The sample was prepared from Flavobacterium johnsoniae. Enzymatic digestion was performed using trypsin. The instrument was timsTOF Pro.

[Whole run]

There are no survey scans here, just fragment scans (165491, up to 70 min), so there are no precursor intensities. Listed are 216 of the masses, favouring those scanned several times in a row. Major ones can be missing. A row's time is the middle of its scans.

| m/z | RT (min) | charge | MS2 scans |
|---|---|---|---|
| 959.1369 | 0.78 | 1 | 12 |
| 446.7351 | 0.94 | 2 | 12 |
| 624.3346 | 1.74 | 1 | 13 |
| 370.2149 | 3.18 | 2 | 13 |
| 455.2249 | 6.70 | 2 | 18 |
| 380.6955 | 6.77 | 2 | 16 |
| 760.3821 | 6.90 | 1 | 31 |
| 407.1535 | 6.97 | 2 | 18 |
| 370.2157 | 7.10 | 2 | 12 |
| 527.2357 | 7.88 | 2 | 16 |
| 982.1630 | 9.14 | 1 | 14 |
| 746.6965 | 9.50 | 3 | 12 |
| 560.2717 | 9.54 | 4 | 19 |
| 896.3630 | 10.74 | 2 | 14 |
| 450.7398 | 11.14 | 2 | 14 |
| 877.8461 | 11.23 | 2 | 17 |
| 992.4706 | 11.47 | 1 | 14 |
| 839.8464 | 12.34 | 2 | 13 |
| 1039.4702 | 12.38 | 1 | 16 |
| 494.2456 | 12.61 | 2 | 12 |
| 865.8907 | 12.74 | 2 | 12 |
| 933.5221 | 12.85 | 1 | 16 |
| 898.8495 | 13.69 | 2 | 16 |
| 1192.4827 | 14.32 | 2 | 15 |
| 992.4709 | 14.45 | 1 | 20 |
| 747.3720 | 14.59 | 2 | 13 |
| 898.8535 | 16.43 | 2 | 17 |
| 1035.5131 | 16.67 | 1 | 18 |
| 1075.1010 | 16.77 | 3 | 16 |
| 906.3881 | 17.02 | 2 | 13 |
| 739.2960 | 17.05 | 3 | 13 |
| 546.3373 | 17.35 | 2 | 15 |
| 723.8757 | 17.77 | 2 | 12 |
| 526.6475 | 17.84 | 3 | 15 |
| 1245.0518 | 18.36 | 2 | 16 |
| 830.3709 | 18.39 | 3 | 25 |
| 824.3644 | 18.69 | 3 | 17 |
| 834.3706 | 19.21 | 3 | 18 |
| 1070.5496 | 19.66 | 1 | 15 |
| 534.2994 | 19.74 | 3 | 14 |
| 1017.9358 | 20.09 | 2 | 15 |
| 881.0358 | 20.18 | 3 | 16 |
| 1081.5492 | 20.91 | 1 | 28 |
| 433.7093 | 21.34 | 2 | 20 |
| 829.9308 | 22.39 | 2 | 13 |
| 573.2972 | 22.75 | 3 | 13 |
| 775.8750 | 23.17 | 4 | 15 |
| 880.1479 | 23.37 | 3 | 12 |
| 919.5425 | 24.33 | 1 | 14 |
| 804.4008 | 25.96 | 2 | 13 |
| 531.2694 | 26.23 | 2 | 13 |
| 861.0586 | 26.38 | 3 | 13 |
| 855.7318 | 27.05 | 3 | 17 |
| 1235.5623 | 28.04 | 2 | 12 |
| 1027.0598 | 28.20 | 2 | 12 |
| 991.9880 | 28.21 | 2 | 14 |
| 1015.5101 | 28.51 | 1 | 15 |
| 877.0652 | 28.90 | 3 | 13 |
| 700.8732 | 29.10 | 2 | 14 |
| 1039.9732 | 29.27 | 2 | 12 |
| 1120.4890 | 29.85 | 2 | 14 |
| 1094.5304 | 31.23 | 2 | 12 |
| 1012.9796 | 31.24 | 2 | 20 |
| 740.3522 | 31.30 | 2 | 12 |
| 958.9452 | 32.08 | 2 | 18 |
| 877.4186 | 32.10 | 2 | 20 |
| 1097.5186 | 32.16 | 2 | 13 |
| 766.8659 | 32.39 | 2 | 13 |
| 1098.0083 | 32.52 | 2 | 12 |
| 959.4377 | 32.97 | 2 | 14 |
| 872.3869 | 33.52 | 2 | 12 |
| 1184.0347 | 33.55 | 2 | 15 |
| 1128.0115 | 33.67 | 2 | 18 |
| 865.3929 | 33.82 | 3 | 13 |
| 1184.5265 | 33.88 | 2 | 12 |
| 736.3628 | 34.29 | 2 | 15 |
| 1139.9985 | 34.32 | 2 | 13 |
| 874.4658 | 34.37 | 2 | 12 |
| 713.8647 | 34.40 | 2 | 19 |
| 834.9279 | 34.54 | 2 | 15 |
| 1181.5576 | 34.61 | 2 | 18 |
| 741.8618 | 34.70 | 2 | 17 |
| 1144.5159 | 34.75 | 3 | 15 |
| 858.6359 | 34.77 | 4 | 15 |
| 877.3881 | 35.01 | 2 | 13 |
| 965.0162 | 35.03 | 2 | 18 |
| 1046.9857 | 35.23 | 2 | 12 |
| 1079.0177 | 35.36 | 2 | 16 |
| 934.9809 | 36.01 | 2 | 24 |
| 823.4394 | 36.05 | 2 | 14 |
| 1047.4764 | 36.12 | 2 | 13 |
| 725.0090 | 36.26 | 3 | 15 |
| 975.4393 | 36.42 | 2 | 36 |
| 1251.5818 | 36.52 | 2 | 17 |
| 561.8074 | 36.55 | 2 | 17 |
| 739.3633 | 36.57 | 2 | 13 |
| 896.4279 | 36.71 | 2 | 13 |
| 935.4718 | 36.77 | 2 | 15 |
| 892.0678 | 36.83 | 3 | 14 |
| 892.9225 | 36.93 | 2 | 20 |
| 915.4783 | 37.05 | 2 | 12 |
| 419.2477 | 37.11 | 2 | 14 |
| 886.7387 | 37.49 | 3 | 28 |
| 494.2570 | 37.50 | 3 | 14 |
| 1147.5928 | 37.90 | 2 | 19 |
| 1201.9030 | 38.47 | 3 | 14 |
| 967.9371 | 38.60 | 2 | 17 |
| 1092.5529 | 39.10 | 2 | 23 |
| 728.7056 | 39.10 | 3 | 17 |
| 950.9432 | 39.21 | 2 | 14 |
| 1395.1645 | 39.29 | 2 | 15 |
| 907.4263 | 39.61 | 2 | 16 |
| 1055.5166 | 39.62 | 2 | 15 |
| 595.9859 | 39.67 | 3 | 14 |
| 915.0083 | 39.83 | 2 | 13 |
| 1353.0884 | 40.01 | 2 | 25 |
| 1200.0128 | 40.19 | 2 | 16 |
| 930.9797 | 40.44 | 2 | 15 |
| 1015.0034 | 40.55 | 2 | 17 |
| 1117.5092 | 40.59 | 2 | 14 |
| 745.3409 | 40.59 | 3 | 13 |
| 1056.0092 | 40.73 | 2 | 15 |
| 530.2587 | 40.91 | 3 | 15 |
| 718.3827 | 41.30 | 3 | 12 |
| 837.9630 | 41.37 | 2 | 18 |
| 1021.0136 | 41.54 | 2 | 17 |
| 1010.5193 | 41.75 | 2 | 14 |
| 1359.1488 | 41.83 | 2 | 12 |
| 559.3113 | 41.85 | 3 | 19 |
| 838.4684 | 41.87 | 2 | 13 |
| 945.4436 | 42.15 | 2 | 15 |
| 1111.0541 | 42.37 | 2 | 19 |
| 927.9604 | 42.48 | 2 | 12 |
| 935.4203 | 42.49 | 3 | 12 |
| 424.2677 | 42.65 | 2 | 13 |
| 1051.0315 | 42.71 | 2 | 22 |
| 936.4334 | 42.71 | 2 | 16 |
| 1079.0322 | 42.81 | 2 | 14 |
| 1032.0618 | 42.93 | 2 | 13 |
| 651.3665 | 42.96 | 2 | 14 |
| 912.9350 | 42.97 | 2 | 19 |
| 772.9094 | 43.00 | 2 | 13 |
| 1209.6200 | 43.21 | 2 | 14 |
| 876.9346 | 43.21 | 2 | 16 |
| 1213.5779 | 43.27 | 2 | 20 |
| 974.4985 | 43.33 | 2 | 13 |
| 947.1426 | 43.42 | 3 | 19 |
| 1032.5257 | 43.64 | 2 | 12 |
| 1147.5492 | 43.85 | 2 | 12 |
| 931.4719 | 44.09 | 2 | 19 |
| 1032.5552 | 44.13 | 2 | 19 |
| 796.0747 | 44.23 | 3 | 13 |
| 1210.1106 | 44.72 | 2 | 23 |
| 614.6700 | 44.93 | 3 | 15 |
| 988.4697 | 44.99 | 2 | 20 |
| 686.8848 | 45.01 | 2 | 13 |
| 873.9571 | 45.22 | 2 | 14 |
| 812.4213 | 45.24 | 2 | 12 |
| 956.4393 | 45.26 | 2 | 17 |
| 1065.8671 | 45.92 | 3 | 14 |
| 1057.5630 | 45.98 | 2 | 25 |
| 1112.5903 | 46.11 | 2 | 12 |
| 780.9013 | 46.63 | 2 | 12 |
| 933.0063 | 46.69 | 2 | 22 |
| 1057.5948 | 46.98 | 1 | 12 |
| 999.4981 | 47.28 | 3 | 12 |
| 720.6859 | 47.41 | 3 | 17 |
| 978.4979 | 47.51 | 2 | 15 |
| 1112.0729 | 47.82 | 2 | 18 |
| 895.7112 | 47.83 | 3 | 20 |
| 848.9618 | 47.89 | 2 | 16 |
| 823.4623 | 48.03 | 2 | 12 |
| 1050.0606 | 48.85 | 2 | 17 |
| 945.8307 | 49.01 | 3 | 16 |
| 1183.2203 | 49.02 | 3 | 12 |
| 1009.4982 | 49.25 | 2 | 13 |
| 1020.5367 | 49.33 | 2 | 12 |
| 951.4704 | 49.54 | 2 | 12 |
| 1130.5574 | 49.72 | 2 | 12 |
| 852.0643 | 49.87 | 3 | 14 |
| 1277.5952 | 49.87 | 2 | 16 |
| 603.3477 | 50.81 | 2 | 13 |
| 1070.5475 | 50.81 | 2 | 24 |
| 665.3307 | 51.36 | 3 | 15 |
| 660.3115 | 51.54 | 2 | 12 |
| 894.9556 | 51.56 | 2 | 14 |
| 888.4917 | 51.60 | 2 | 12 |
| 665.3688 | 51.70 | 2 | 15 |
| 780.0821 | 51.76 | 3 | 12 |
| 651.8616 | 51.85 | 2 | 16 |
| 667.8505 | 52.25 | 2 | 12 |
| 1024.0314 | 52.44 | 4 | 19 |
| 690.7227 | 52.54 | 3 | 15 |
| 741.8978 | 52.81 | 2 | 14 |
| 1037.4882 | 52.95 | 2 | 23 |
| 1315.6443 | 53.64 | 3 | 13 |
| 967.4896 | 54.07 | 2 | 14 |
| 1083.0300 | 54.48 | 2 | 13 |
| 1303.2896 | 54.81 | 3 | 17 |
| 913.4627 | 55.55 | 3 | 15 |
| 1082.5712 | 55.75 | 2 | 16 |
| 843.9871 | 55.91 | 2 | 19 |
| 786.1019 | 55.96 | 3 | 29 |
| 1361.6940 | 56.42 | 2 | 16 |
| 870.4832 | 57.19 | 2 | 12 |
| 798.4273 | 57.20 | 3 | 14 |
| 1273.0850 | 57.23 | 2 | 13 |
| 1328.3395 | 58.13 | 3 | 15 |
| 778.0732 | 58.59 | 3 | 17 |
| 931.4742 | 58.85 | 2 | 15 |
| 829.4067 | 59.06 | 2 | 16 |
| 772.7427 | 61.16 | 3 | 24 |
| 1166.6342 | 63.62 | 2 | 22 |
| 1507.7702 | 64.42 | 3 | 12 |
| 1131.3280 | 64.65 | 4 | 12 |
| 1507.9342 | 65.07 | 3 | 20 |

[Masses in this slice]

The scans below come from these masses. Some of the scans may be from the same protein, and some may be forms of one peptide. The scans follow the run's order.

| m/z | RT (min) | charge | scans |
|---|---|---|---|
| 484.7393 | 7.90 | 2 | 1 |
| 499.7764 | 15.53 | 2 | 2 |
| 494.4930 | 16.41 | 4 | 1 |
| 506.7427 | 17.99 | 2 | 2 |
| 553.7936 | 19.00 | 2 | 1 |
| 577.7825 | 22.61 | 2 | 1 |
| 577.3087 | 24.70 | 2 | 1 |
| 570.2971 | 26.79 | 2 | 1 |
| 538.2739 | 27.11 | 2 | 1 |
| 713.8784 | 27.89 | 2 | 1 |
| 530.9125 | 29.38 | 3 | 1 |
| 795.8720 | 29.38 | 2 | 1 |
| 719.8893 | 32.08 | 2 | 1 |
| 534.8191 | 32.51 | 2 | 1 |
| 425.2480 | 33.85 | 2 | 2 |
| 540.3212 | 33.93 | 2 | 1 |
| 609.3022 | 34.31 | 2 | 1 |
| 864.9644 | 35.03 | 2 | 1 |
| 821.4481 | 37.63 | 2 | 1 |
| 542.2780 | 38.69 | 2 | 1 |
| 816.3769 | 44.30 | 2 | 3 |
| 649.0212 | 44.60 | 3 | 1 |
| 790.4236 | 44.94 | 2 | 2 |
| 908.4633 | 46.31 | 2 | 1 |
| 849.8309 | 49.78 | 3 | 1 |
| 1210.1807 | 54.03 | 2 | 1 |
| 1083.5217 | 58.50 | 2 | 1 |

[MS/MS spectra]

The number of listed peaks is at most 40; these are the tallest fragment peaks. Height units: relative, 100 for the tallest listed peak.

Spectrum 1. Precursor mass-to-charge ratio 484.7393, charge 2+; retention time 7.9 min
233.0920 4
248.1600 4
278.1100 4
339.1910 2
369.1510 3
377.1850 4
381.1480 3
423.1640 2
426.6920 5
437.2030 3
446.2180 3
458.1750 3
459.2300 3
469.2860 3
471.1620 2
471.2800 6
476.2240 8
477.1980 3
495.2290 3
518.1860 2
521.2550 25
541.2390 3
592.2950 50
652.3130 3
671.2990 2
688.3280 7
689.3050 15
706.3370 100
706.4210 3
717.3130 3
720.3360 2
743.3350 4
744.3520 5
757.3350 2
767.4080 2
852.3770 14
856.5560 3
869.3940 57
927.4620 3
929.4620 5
Likeliest peptide: VYNAGESTK
P(correct): 99%
Alternatives: n/a
From: DUF58 domain-containing protein (Fjoh_1349, A5FK90)
Peak annotations:
248.16  y(2)
521.26  y(5)
592.30  y(6)
706.34  y(7)
869.39  y(8)
377.19  b(3)
446.22  y(4)-H2O
688.33  y(7)-H2O
689.31  y(7)-NH3
852.38  y(8)-NH3
426.69  y(8)-NH3++
476.22  precursor-NH3++

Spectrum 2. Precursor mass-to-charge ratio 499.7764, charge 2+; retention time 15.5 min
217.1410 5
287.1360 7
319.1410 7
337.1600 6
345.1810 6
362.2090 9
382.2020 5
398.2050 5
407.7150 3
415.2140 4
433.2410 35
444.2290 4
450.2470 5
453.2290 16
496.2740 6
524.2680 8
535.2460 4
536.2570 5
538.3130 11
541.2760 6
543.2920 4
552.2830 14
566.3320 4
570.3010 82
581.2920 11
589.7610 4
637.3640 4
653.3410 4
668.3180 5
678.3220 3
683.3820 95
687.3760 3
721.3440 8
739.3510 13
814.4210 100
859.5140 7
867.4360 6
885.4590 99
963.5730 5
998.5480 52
Likeliest peptide: IAMIHAQSK
P(correct): 99%
Alternatives: n/a
From: Candidate beta-glycosidase Glycoside hydrolase family 3 (Fjoh_3389, A5FEH0)
Peak annotations:
433.24  y(4)
570.30  y(5)
683.38  y(6)
814.42  y(7)
407.72  y(7)++
885.46  y(8)
345.18  y(3)-NH3
552.28  y(5)-H2O
998.55  precursor
287.14  int(AQS)
337.16  int(HAQ)
450.25  int(IHAQ)
453.23  int(AMIH)

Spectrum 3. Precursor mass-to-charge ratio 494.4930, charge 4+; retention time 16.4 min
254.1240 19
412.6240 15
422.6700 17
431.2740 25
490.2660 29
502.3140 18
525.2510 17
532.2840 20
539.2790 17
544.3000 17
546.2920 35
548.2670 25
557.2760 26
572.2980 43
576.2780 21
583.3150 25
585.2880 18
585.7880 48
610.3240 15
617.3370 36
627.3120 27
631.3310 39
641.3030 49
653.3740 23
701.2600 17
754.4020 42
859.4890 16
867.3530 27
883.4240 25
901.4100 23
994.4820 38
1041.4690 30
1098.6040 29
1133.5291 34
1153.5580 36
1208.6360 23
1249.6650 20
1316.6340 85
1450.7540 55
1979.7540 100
Likeliest peptide: NRPFGSFGTQEHADAGRK
P(correct): 90%
Alternatives: n/a
From: Candidate beta-glycosidase Glycoside hydrolase family 3 (Fjoh_3389, A5FEH0)
Peak annotations:
431.27  y(4)
546.29  y(5)
617.34  y(6)
754.40  y(7)
883.42  y(8)
585.29  y(11)++
1316.63  y(12)
572.30  b(5)
994.48  y(9)-NH3
548.27  y(10)-NH3++
576.28  y(11)-H2O++
254.12  b(2)-NH3
641.30  b(6)-H2O
544.30  a(5)

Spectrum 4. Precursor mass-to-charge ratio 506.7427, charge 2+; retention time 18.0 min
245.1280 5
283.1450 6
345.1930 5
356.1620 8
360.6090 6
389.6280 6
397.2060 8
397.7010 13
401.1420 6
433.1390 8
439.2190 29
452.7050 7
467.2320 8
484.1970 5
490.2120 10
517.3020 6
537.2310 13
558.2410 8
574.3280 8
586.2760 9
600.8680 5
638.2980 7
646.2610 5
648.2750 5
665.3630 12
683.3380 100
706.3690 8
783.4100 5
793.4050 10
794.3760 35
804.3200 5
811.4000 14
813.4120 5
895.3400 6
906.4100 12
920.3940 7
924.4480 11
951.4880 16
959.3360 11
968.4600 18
Likeliest peptide: SNQPFYEK
P(correct): 98%
Alternatives: n/a
From: DUF58 domain-containing protein (Fjoh_1349, A5FK90)
Peak annotations:
439.22  y(3)
586.28  y(4)
683.34  y(5)
811.40  y(6)
794.38  y(6)-NH3
537.23  int(PFYE)

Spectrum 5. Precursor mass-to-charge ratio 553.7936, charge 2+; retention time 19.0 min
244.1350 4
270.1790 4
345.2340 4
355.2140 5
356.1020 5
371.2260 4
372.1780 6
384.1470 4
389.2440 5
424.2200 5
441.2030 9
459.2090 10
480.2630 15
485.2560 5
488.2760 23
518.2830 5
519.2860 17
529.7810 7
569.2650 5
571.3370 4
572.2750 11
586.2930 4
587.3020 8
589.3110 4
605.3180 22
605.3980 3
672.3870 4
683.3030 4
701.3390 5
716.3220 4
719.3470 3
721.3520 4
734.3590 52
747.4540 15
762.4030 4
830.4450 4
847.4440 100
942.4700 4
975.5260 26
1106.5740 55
Likeliest peptide: MKIESEIEK
P(correct): 99%
Alternatives: n/a
From: DUF58 domain-containing protein (Fjoh_1349, A5FK90)
Peak annotations:
389.24  y(3)
518.28  y(4)
605.32  y(5)
734.36  y(6)
847.44  y(7)
424.22  y(7)++
975.53  y(8)
488.28  y(8)++
589.31  b(5)
371.23  y(3)-H2O
587.30  y(5)-H2O
355.21  b(3)-H2O
572.28  b(5)-NH3
942.47  b(8)-H2O
345.23  a(3)
1106.57  precursor
372.18  int(EIE)
459.21  int(IESE)

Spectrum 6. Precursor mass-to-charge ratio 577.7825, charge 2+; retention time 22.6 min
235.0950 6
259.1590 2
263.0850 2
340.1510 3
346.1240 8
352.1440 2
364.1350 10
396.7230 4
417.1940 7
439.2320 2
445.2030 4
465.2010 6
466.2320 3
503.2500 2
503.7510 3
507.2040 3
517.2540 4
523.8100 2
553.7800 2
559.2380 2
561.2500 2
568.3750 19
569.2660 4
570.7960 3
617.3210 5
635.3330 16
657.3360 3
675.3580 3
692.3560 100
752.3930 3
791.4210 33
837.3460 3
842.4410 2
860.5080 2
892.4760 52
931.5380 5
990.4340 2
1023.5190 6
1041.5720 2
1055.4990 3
Likeliest peptide: MMTVGGGSSSLK
P(correct): 90%
Alternatives: n/a
From: Candidate beta-glycosidase Glycoside hydrolase family 3 (Fjoh_3389, A5FEH0)
Peak annotations:
635.33  y(7)
692.36  y(8)
791.42  y(9)
892.48  y(10)
1023.52  y(11)
263.09  b(2)
364.14  b(3)
617.32  y(7)-H2O
503.25  y(11)-H2O++
503.75  y(11)-NH3++
346.12  b(3)-H2O
559.24  b(6)-H2O
990.43  b(11)-H2O
235.10  a(2)
569.27  precursor-NH3++

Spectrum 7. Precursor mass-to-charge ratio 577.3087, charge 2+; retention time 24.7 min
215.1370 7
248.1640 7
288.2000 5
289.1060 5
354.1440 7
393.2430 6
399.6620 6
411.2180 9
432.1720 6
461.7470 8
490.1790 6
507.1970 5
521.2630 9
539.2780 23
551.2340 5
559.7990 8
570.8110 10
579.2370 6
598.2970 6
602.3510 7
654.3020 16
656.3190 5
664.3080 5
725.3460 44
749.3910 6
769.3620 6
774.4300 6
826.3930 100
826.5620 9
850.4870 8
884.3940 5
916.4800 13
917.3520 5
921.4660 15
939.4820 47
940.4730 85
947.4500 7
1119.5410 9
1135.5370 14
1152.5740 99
Likeliest peptide: TILTADQYTK
P(correct): 99%
Alternatives: n/a
From: DUF4890 domain-containing protein (BKM63_10685, A0A1J7CKL0)
Peak annotations:
248.16  y(2)
411.22  y(3)
539.28  y(4)
654.30  y(5)
725.35  y(6)
826.39  y(7)
939.48  y(8)
215.14  b(2)
521.26  y(4)-H2O
921.47  y(8)-H2O

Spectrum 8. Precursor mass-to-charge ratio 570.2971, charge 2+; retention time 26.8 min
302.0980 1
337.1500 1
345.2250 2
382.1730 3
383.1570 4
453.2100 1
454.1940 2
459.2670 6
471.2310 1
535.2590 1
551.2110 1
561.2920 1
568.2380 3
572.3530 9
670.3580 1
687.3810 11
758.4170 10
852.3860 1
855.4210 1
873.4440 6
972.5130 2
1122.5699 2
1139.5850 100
Likeliest peptide: unidentified

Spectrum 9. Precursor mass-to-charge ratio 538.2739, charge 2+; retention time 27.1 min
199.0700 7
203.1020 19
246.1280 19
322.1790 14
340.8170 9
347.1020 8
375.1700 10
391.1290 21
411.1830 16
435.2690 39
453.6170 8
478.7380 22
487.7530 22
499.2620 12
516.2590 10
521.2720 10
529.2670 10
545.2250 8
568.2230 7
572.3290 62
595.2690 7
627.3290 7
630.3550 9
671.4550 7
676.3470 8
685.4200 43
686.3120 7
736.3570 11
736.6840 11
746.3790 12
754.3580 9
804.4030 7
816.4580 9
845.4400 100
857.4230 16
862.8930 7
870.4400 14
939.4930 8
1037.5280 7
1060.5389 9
Likeliest peptide: TEC[Carbamidomethyl]LHIFR
P(correct): 99%
Alternatives: n/a
From: Uncharacterized protein (Fjoh_0896, A5FLI8)
Peak annotations:
435.27  y(3)
572.33  y(4)
685.42  y(5)
845.44  y(6)
487.75  y(7)++
391.13  b(3)
754.36  b(6)
478.74  y(7)-H2O++
736.36  b(6)-H2O
203.10  a(2)
529.27  precursor-H2O++
411.18  int(C[Carbamidomethyl]LH)

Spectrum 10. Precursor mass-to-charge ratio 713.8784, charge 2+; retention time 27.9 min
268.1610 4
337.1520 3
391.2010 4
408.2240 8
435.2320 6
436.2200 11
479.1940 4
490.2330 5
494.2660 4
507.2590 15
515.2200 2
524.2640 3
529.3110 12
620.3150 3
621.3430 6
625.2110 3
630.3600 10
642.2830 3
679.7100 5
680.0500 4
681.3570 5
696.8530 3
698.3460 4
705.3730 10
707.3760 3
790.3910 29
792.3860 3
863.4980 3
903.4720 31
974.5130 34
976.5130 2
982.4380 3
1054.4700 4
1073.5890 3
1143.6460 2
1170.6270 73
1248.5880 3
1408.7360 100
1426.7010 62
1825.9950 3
Likeliest peptide: no reliable match

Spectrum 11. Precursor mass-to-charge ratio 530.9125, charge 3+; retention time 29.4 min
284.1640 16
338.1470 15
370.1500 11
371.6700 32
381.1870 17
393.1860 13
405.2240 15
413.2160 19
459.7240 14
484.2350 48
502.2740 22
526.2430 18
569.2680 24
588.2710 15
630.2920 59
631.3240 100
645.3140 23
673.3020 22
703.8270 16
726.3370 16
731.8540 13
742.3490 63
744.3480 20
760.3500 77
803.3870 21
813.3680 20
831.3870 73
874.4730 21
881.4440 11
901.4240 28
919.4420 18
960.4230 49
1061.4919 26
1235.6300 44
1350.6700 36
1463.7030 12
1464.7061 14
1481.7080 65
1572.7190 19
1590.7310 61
Likeliest peptide: SPFHGFSAEFAEHK
P(correct): 99%
Alternatives: n/a
From: DUF58 domain-containing protein (Fjoh_1349, A5FK90)
Peak annotations:
413.22  y(3)
631.32  y(5)
459.72  y(8)++
630.29  y(11)++
703.83  y(12)++
526.24  b(5)
673.30  b(6)
760.35  b(7)
831.39  b(8)
960.42  b(9)
742.35  y(6)-H2O
371.67  b(7)-H2O++
813.37  b(8)-H2O
645.31  a(6)
803.39  a(8)
1590.73  precursor
338.15  int(AEH)

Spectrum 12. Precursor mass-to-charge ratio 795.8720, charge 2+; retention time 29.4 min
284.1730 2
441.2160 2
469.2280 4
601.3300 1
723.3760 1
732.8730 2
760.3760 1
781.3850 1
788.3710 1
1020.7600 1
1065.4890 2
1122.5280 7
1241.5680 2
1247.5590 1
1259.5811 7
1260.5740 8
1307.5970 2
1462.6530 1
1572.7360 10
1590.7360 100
Likeliest peptide: SPFHGFSAEFAEHK
P(correct): 90%
Alternatives: n/a
From: DUF58 domain-containing protein (Fjoh_1349, A5FK90)
Peak annotations:
284.17  y(2)
760.38  y(6)
1065.49  y(9)
1122.53  y(10)
1259.58  y(11)
469.23  b(4)
1307.60  b(12)
1241.57  y(11)-H2O
1590.74  precursor
1260.57  y(11) M+1

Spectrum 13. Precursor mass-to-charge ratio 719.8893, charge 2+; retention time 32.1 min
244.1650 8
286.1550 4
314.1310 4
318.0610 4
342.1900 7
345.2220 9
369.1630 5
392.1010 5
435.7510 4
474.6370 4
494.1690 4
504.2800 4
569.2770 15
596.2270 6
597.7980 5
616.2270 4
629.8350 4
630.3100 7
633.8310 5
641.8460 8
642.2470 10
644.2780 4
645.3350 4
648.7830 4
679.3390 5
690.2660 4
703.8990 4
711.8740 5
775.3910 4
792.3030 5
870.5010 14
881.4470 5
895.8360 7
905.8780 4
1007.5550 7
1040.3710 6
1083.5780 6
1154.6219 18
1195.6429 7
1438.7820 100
Likeliest peptide: GVQFHPESVLTPK
P(correct): 90%
Alternatives: n/a
From: Anthranilate synthase component 2 (SAMN05444388_102466, A0A1M5JC02)
Peak annotations:
244.17  y(2)
870.50  y(8)
435.75  y(8)++
1007.56  y(9)
504.28  y(9)++
1154.62  y(10)
641.85  y(11)++
569.28  b(5)

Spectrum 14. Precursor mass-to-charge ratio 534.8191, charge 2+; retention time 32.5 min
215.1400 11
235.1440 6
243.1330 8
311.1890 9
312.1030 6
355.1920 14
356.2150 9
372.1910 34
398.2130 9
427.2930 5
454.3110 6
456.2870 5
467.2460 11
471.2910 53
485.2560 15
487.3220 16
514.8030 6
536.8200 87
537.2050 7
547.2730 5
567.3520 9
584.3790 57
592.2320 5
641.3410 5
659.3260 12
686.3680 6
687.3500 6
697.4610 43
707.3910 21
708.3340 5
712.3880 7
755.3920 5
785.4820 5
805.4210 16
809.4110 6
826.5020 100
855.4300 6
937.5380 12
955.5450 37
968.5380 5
Likeliest peptide: LEELLVQPK
P(correct): 99%
Alternatives: n/a
From: DUF58 domain-containing protein (Fjoh_1349, A5FK90)
Peak annotations:
471.29  y(4)
584.38  y(5)
697.46  y(6)
826.50  y(7)
955.55  y(8)
243.13  b(2)
485.26  b(4)
355.19  y(3)-NH3
567.35  y(5)-NH3
937.54  y(8)-H2O
467.25  b(4)-H2O
215.14  a(2)
356.22  int(ELL)

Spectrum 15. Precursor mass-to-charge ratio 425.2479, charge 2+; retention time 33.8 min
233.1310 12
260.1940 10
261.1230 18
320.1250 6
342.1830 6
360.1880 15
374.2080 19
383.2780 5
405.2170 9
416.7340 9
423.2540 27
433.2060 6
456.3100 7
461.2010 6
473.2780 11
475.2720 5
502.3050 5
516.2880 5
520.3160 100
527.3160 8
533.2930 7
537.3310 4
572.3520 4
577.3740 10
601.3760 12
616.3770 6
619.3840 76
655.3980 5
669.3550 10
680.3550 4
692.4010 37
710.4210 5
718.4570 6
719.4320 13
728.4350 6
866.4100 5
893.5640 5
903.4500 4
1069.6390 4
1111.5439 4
Likeliest peptide: MVVPYIK
P(correct): 99%
Alternatives: n/a
From: Candidate beta-glycosidase Glycoside hydrolase family 3 (Fjoh_3389, A5FEH0)
Peak annotations:
260.19  y(2)
423.25  y(3)
520.32  y(4)
619.38  y(5)
718.46  y(6)
502.31  y(4)-H2O
416.73  precursor-NH3++
233.13  int(PY-CO)
261.12  int(PY)
374.21  int(PYI)
473.28  int(VPYI)

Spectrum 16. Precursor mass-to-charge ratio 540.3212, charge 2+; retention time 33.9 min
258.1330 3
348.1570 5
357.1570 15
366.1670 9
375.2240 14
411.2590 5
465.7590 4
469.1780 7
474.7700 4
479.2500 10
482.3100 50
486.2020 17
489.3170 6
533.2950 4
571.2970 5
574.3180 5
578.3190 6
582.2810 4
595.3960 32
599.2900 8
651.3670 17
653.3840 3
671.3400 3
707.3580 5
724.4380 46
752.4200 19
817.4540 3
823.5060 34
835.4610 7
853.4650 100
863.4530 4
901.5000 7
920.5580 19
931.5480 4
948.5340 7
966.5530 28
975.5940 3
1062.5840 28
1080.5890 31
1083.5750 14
Likeliest peptide: ILTTYLVEK
P(correct): 99%
Alternatives: n/a
From: DUF58 domain-containing protein (Fjoh_1349, A5FK90)
Peak annotations:
375.22  y(3)
651.37  y(5)
752.42  y(6)
853.47  y(7)
966.55  y(8)
835.46  y(7)-H2O
948.53  y(8)-H2O
474.77  y(8)-H2O++
411.26  b(4)-H2O
574.32  b(5)-H2O
348.16  int(TTY-H2O)
366.17  int(TTY)
479.25  int(LTTY)

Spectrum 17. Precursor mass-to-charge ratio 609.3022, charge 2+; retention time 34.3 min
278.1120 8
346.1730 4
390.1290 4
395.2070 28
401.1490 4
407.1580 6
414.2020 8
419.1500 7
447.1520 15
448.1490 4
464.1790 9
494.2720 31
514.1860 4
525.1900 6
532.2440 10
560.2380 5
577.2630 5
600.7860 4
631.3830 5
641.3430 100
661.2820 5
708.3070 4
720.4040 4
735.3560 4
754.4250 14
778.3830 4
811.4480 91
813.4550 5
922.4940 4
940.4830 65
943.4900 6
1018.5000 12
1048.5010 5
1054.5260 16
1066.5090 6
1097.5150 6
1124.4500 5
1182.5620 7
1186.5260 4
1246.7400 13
Likeliest peptide: YNEGIFVGYR
P(correct): 99%
Alternatives: n/a
From: Candidate beta-glycosidase Glycoside hydrolase family 3 (Fjoh_3389, A5FEH0)
Peak annotations:
395.21  y(3)
494.27  y(4)
641.34  y(5)
754.43  y(6)
811.45  y(7)
940.48  y(8)
1054.53  y(9)
278.11  b(2)
407.16  b(3)
464.18  b(4)
577.26  b(5)
922.49  y(8)-H2O
390.13  b(3)-NH3
447.15  b(4)-NH3
560.24  b(5)-NH3
600.79  precursor-NH3++
414.20  int(NEGI)

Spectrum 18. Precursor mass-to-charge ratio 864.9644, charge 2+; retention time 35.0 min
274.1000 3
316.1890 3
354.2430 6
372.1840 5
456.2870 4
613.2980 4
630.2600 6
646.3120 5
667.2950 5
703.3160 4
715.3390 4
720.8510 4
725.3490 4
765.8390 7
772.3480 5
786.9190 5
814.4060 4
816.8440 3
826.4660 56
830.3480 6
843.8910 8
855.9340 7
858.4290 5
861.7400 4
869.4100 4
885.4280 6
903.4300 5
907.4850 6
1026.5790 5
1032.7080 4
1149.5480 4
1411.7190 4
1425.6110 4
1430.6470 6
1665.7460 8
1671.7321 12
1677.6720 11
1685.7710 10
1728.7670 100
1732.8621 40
Likeliest peptide: not identified

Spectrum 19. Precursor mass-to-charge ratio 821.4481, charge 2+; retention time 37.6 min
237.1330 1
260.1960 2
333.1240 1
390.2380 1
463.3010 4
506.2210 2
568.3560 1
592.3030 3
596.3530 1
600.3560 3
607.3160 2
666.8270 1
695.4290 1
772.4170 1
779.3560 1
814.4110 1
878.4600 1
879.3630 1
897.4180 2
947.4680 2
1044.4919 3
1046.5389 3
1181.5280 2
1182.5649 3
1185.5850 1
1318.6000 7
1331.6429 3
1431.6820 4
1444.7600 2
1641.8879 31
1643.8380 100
Likeliest peptide: VVLFHVVDNETELK
P(correct): 90%
Alternatives: n/a
From: DUF58 domain-containing protein (Fjoh_1349, A5FK90)
Peak annotations:
260.20  y(2)
947.47  y(8)
1046.54  y(9)
592.30  y(10)++
596.35  b(5)
695.43  b(6)
1641.89  precursor
Further peaks fit a co-eluting peptide: VLIHHFMLFSDER, 2+, precursor 822.42. Ions: b(4) 463.30, y(4) 506.22, y(7) 897.42, y(10) 1318.60, y(11) 1431.68

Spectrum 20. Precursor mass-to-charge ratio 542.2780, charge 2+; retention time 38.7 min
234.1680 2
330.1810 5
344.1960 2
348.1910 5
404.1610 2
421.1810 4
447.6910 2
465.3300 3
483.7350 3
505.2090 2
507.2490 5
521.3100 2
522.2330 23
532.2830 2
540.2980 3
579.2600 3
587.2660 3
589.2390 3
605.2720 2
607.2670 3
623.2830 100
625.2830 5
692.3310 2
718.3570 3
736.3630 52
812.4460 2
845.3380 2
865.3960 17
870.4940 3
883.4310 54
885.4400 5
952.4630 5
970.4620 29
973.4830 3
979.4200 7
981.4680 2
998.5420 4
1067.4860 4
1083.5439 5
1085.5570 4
Likeliest peptide: LSFLTTMDR
P(correct): 99%
Alternatives: n/a
From: Candidate beta-glycosidase Glycoside hydrolase family 3 (Fjoh_3389, A5FEH0)
Peak annotations:
421.18  y(3)
522.23  y(4)
623.28  y(5)
736.36  y(6)
883.43  y(7)
970.46  y(8)
348.19  b(3)
404.16  y(3)-NH3
505.21  y(4)-NH3
605.27  y(5)-H2O
718.36  y(6)-H2O
330.18  b(3)-H2O
1083.54  precursor

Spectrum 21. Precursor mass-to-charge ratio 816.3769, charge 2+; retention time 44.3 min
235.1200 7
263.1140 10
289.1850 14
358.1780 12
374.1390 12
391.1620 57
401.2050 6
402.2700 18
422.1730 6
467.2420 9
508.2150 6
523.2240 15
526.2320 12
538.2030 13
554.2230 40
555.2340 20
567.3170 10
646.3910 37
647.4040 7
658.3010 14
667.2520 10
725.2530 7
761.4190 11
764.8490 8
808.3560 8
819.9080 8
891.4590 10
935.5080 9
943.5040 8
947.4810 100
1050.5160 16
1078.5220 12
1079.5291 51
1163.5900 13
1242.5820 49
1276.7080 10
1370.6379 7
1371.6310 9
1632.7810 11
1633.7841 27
Likeliest peptide: NFEYMGEDPFLAAK
P(correct): 99%
Alternatives: n/a
From: Candidate beta-glycosidase Glycoside hydrolase family 3 (Fjoh_3389, A5FEH0)
Peak annotations:
289.19  y(3)
402.27  y(4)
646.39  y(6)
761.42  y(7)
947.48  y(9)
1078.52  y(10)
1370.64  y(12)
391.16  b(3)
554.22  b(4)
667.25  b(5)-H2O
725.25  b(6)-NH3
526.23  a(4)
1371.63  y(12) M+1

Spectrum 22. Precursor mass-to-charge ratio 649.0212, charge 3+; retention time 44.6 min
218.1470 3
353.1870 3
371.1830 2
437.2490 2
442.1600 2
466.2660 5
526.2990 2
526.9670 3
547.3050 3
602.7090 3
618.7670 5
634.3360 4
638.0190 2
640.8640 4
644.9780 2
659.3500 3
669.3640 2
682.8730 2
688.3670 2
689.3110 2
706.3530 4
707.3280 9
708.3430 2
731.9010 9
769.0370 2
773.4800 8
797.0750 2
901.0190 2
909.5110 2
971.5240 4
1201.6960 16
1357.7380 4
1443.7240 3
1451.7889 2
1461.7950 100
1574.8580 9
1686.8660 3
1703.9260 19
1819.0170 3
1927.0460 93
Likeliest peptide: QLELPYGQDKLISELAK
P(correct): 90%
Alternatives: n/a
From: Candidate beta-glycosidase Glycoside hydrolase family 3 (Fjoh_3389, A5FEH0)
Peak annotations:
218.15  y(2)
547.31  y(5)
773.48  y(7)
1201.70  y(11)
682.87  y(12)++
1461.80  y(13)
1574.86  y(14)
1703.93  y(15)
1686.87  y(15)-NH3
353.19  b(3)-H2O
466.27  b(4)-H2O
634.34  b(11)-H2O++

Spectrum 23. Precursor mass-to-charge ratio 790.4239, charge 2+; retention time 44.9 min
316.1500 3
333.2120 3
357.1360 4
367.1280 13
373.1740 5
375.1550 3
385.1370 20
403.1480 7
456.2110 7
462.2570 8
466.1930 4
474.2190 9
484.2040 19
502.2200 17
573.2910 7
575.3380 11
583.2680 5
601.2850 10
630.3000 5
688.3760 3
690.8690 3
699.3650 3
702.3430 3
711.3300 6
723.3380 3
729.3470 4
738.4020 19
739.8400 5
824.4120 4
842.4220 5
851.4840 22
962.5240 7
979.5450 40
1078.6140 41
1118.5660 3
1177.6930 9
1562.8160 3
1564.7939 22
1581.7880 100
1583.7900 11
Likeliest peptide: EGSEVVQLYISDLK
P(correct): 90%
Alternatives: n/a
From: Candidate beta-glycosidase Glycoside hydrolase family 3 (Fjoh_3389, A5FEH0)
Peak annotations:
462.26  y(4)
575.34  y(5)
738.40  y(6)
851.48  y(7)
979.55  y(8)
1078.61  y(9)
1177.69  y(10)
403.15  b(4)
502.22  b(5)
601.29  b(6)
729.35  b(7)
842.42  b(8)
1118.57  b(10)
962.52  y(8)-NH3
688.38  y(12)-H2O++
385.14  b(4)-H2O
484.20  b(5)-H2O
583.27  b(6)-H2O
711.33  b(7)-H2O
824.41  b(8)-H2O
474.22  a(5)
573.29  a(6)
316.15  int(SEV)
373.17  int(GSEV)

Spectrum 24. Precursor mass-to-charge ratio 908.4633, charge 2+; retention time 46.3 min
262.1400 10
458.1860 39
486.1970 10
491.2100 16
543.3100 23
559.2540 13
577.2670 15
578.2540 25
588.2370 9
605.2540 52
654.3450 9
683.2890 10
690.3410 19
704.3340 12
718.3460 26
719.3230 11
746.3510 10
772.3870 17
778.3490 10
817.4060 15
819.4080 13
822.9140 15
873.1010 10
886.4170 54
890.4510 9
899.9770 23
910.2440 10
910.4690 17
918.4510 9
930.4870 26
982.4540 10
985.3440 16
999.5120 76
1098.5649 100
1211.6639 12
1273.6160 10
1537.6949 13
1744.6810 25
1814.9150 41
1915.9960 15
Likeliest peptide: NIDDFIVLNNDPAIDK
P(correct): 99%
Alternatives: n/a
From: Uncharacterized protein (Fjoh_0896, A5FLI8)
Peak annotations:
262.14  y(2)
543.31  y(5)
772.39  y(7)
886.42  y(8)
999.51  y(9)
1098.56  y(10)
1211.66  y(11)
458.19  b(4)
605.25  b(5)
718.35  b(6)
817.41  b(7)
930.49  b(8)
1273.62  b(11)
588.24  b(5)-NH3
690.34  a(6)
491.21  int(IDDF)

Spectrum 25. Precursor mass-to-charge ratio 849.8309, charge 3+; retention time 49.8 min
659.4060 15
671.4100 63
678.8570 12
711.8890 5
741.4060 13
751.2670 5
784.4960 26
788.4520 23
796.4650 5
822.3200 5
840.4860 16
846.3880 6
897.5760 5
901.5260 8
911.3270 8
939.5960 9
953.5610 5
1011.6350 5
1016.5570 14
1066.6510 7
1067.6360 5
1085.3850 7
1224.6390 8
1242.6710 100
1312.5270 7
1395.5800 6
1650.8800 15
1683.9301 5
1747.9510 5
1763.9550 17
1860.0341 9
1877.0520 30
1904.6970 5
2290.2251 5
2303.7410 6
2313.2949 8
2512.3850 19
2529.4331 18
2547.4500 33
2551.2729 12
Likeliest peptide: KIAEEGIVLLQNNNNILPINLSK
P(correct): 90%
Alternatives: n/a
From: Candidate beta-glycosidase Glycoside hydrolase family 3 (Fjoh_3389, A5FEH0)
Peak annotations:
671.41  y(6)
784.50  y(7)
897.58  y(8)
1011.64  y(9)
741.41  b(7)
840.49  b(8)
953.56  b(9)
1066.65  b(10)
711.89  b(13)++
1650.88  b(15)
1763.96  b(16)
1877.05  b(17)
1860.03  b(17)-NH3
2547.45  precursor

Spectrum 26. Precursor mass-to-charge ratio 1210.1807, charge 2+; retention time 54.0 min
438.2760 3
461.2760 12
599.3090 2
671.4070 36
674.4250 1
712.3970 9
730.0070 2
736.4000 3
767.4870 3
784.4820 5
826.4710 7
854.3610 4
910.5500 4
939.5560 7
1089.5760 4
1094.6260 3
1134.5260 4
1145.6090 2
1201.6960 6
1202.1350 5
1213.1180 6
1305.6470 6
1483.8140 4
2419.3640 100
Likeliest peptide: IAEEGIVLLQNNNNILPINLSK
P(correct): 60%
Alternatives: n/a
From: Candidate beta-glycosidase Glycoside hydrolase family 3 (Fjoh_3389, A5FEH0), if the peptide is right
Peak annotations:
461.28  y(4)
671.41  y(6)
784.48  y(7)
712.40  b(7)
2419.36  precursor

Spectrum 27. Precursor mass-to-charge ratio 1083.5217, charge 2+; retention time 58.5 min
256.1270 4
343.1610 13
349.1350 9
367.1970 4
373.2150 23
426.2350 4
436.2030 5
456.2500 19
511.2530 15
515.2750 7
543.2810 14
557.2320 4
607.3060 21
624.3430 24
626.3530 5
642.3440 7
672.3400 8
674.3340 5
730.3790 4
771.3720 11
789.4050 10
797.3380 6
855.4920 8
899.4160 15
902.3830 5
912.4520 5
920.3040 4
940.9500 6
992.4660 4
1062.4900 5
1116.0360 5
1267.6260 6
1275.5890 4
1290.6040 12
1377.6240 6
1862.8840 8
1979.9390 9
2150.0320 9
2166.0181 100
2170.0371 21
Likeliest peptide: DAVGLSVFSDIYEYYAPEK
P(correct): 99%
Alternatives: n/a
From: DUF58 domain-containing protein (Fjoh_1349, A5FK90)
Peak annotations:
373.22  y(3)
607.31  y(5)
899.42  y(7)
1062.49  y(8)
1290.60  y(10)
1377.62  y(11)
912.45  y(15)++
940.95  y(16)++
1979.94  y(17)
343.16  b(4)
456.25  b(5)
543.28  b(6)
642.34  b(7)
789.41  b(8)
1267.63  b(12)
426.24  y(4)-H2O
1862.88  y(16)-H2O
624.34  b(7)-H2O

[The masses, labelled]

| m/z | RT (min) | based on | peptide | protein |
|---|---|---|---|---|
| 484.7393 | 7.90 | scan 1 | VYNAGESTK | DUF58 domain-containing protein (A5FK90) |
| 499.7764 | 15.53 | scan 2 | IAMIHAQSK | Candidate beta-glycosidase Glycoside hydrolase family 3 (A5FEH0) |
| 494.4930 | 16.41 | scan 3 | NRPFGSFGTQEHADAGRK | Candidate beta-glycosidase Glycoside hydrolase family 3 (A5FEH0) |
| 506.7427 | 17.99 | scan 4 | SNQPFYEK | DUF58 domain-containing protein (A5FK90) |
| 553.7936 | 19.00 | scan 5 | MKIESEIEK | DUF58 domain-containing protein (A5FK90) |
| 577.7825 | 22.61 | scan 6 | MMTVGGGSSSLK | Candidate beta-glycosidase Glycoside hydrolase family 3 (A5FEH0) |
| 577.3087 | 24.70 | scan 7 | TILTADQYTK | DUF4890 domain-containing protein (A0A1J7CKL0) |
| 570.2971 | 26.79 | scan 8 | no label | - |
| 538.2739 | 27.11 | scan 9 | TEC[Carbamidomethyl]LHIFR | Uncharacterized protein (A5FLI8) |
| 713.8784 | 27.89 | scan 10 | no label | - |
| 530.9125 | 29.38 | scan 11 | SPFHGFSAEFAEHK | DUF58 domain-containing protein (A5FK90) |
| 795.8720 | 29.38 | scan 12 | SPFHGFSAEFAEHK | DUF58 domain-containing protein (A5FK90) |
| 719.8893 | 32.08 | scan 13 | GVQFHPESVLTPK | Anthranilate synthase component 2 (A0A1M5JC02) |
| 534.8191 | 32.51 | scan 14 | LEELLVQPK | DUF58 domain-containing protein (A5FK90) |
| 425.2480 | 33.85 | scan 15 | MVVPYIK | Candidate beta-glycosidase Glycoside hydrolase family 3 (A5FEH0) |
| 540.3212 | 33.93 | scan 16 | ILTTYLVEK | DUF58 domain-containing protein (A5FK90) |
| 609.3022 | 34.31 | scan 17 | YNEGIFVGYR | Candidate beta-glycosidase Glycoside hydrolase family 3 (A5FEH0) |
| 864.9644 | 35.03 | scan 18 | no label | - |
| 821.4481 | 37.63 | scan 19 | VVLFHVVDNETELK | DUF58 domain-containing protein (A5FK90) |
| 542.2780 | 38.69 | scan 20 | LSFLTTMDR | Candidate beta-glycosidase Glycoside hydrolase family 3 (A5FEH0) |
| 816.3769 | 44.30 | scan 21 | NFEYMGEDPFLAAK | Candidate beta-glycosidase Glycoside hydrolase family 3 (A5FEH0) |
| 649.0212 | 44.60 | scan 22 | QLELPYGQDKLISELAK | Candidate beta-glycosidase Glycoside hydrolase family 3 (A5FEH0) |
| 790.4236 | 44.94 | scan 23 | EGSEVVQLYISDLK | Candidate beta-glycosidase Glycoside hydrolase family 3 (A5FEH0) |
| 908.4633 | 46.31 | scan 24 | NIDDFIVLNNDPAIDK | Uncharacterized protein (A5FLI8) |
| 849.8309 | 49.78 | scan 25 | KIAEEGIVLLQNNNNILPINLSK | Candidate beta-glycosidase Glycoside hydrolase family 3 (A5FEH0) |
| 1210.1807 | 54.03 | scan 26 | IAEEGIVLLQNNNNILPINLSK (uncertain) | Candidate beta-glycosidase Glycoside hydrolase family 3 (A5FEH0), if the peptide is right |
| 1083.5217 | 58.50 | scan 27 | DAVGLSVFSDIYEYYAPEK | DUF58 domain-containing protein (A5FK90) |

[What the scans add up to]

- Scans 1, 4, 5, 11, 12, 14, 16, 19 and 27: 8 peptides of DUF58 domain-containing protein (Fjoh_1349, A5FK90). These scans cover residues 1-9, 34-56, 99-106, 127-145, 158-166, 219-232 and 296-304 of its 308 residues.
- Scans 2, 3, 6, 15, 17, 20, 21, 22, 23 and 25: 10 peptides of Candidate beta-glycosidase Glycoside hydrolase family 3 (Fjoh_3389, A5FEH0). These scans cover residues 52-60, 155-175, 333-381, 395-406, 494-510, 591-600 and 653-666 of its 738 residues. Scan 26 may belong here too.
- Scans 9 and 24: 2 peptides of Uncharacterized protein (Fjoh_0896, A5FLI8). These scans cover residues 31-46 and 83-90 of its 263 residues.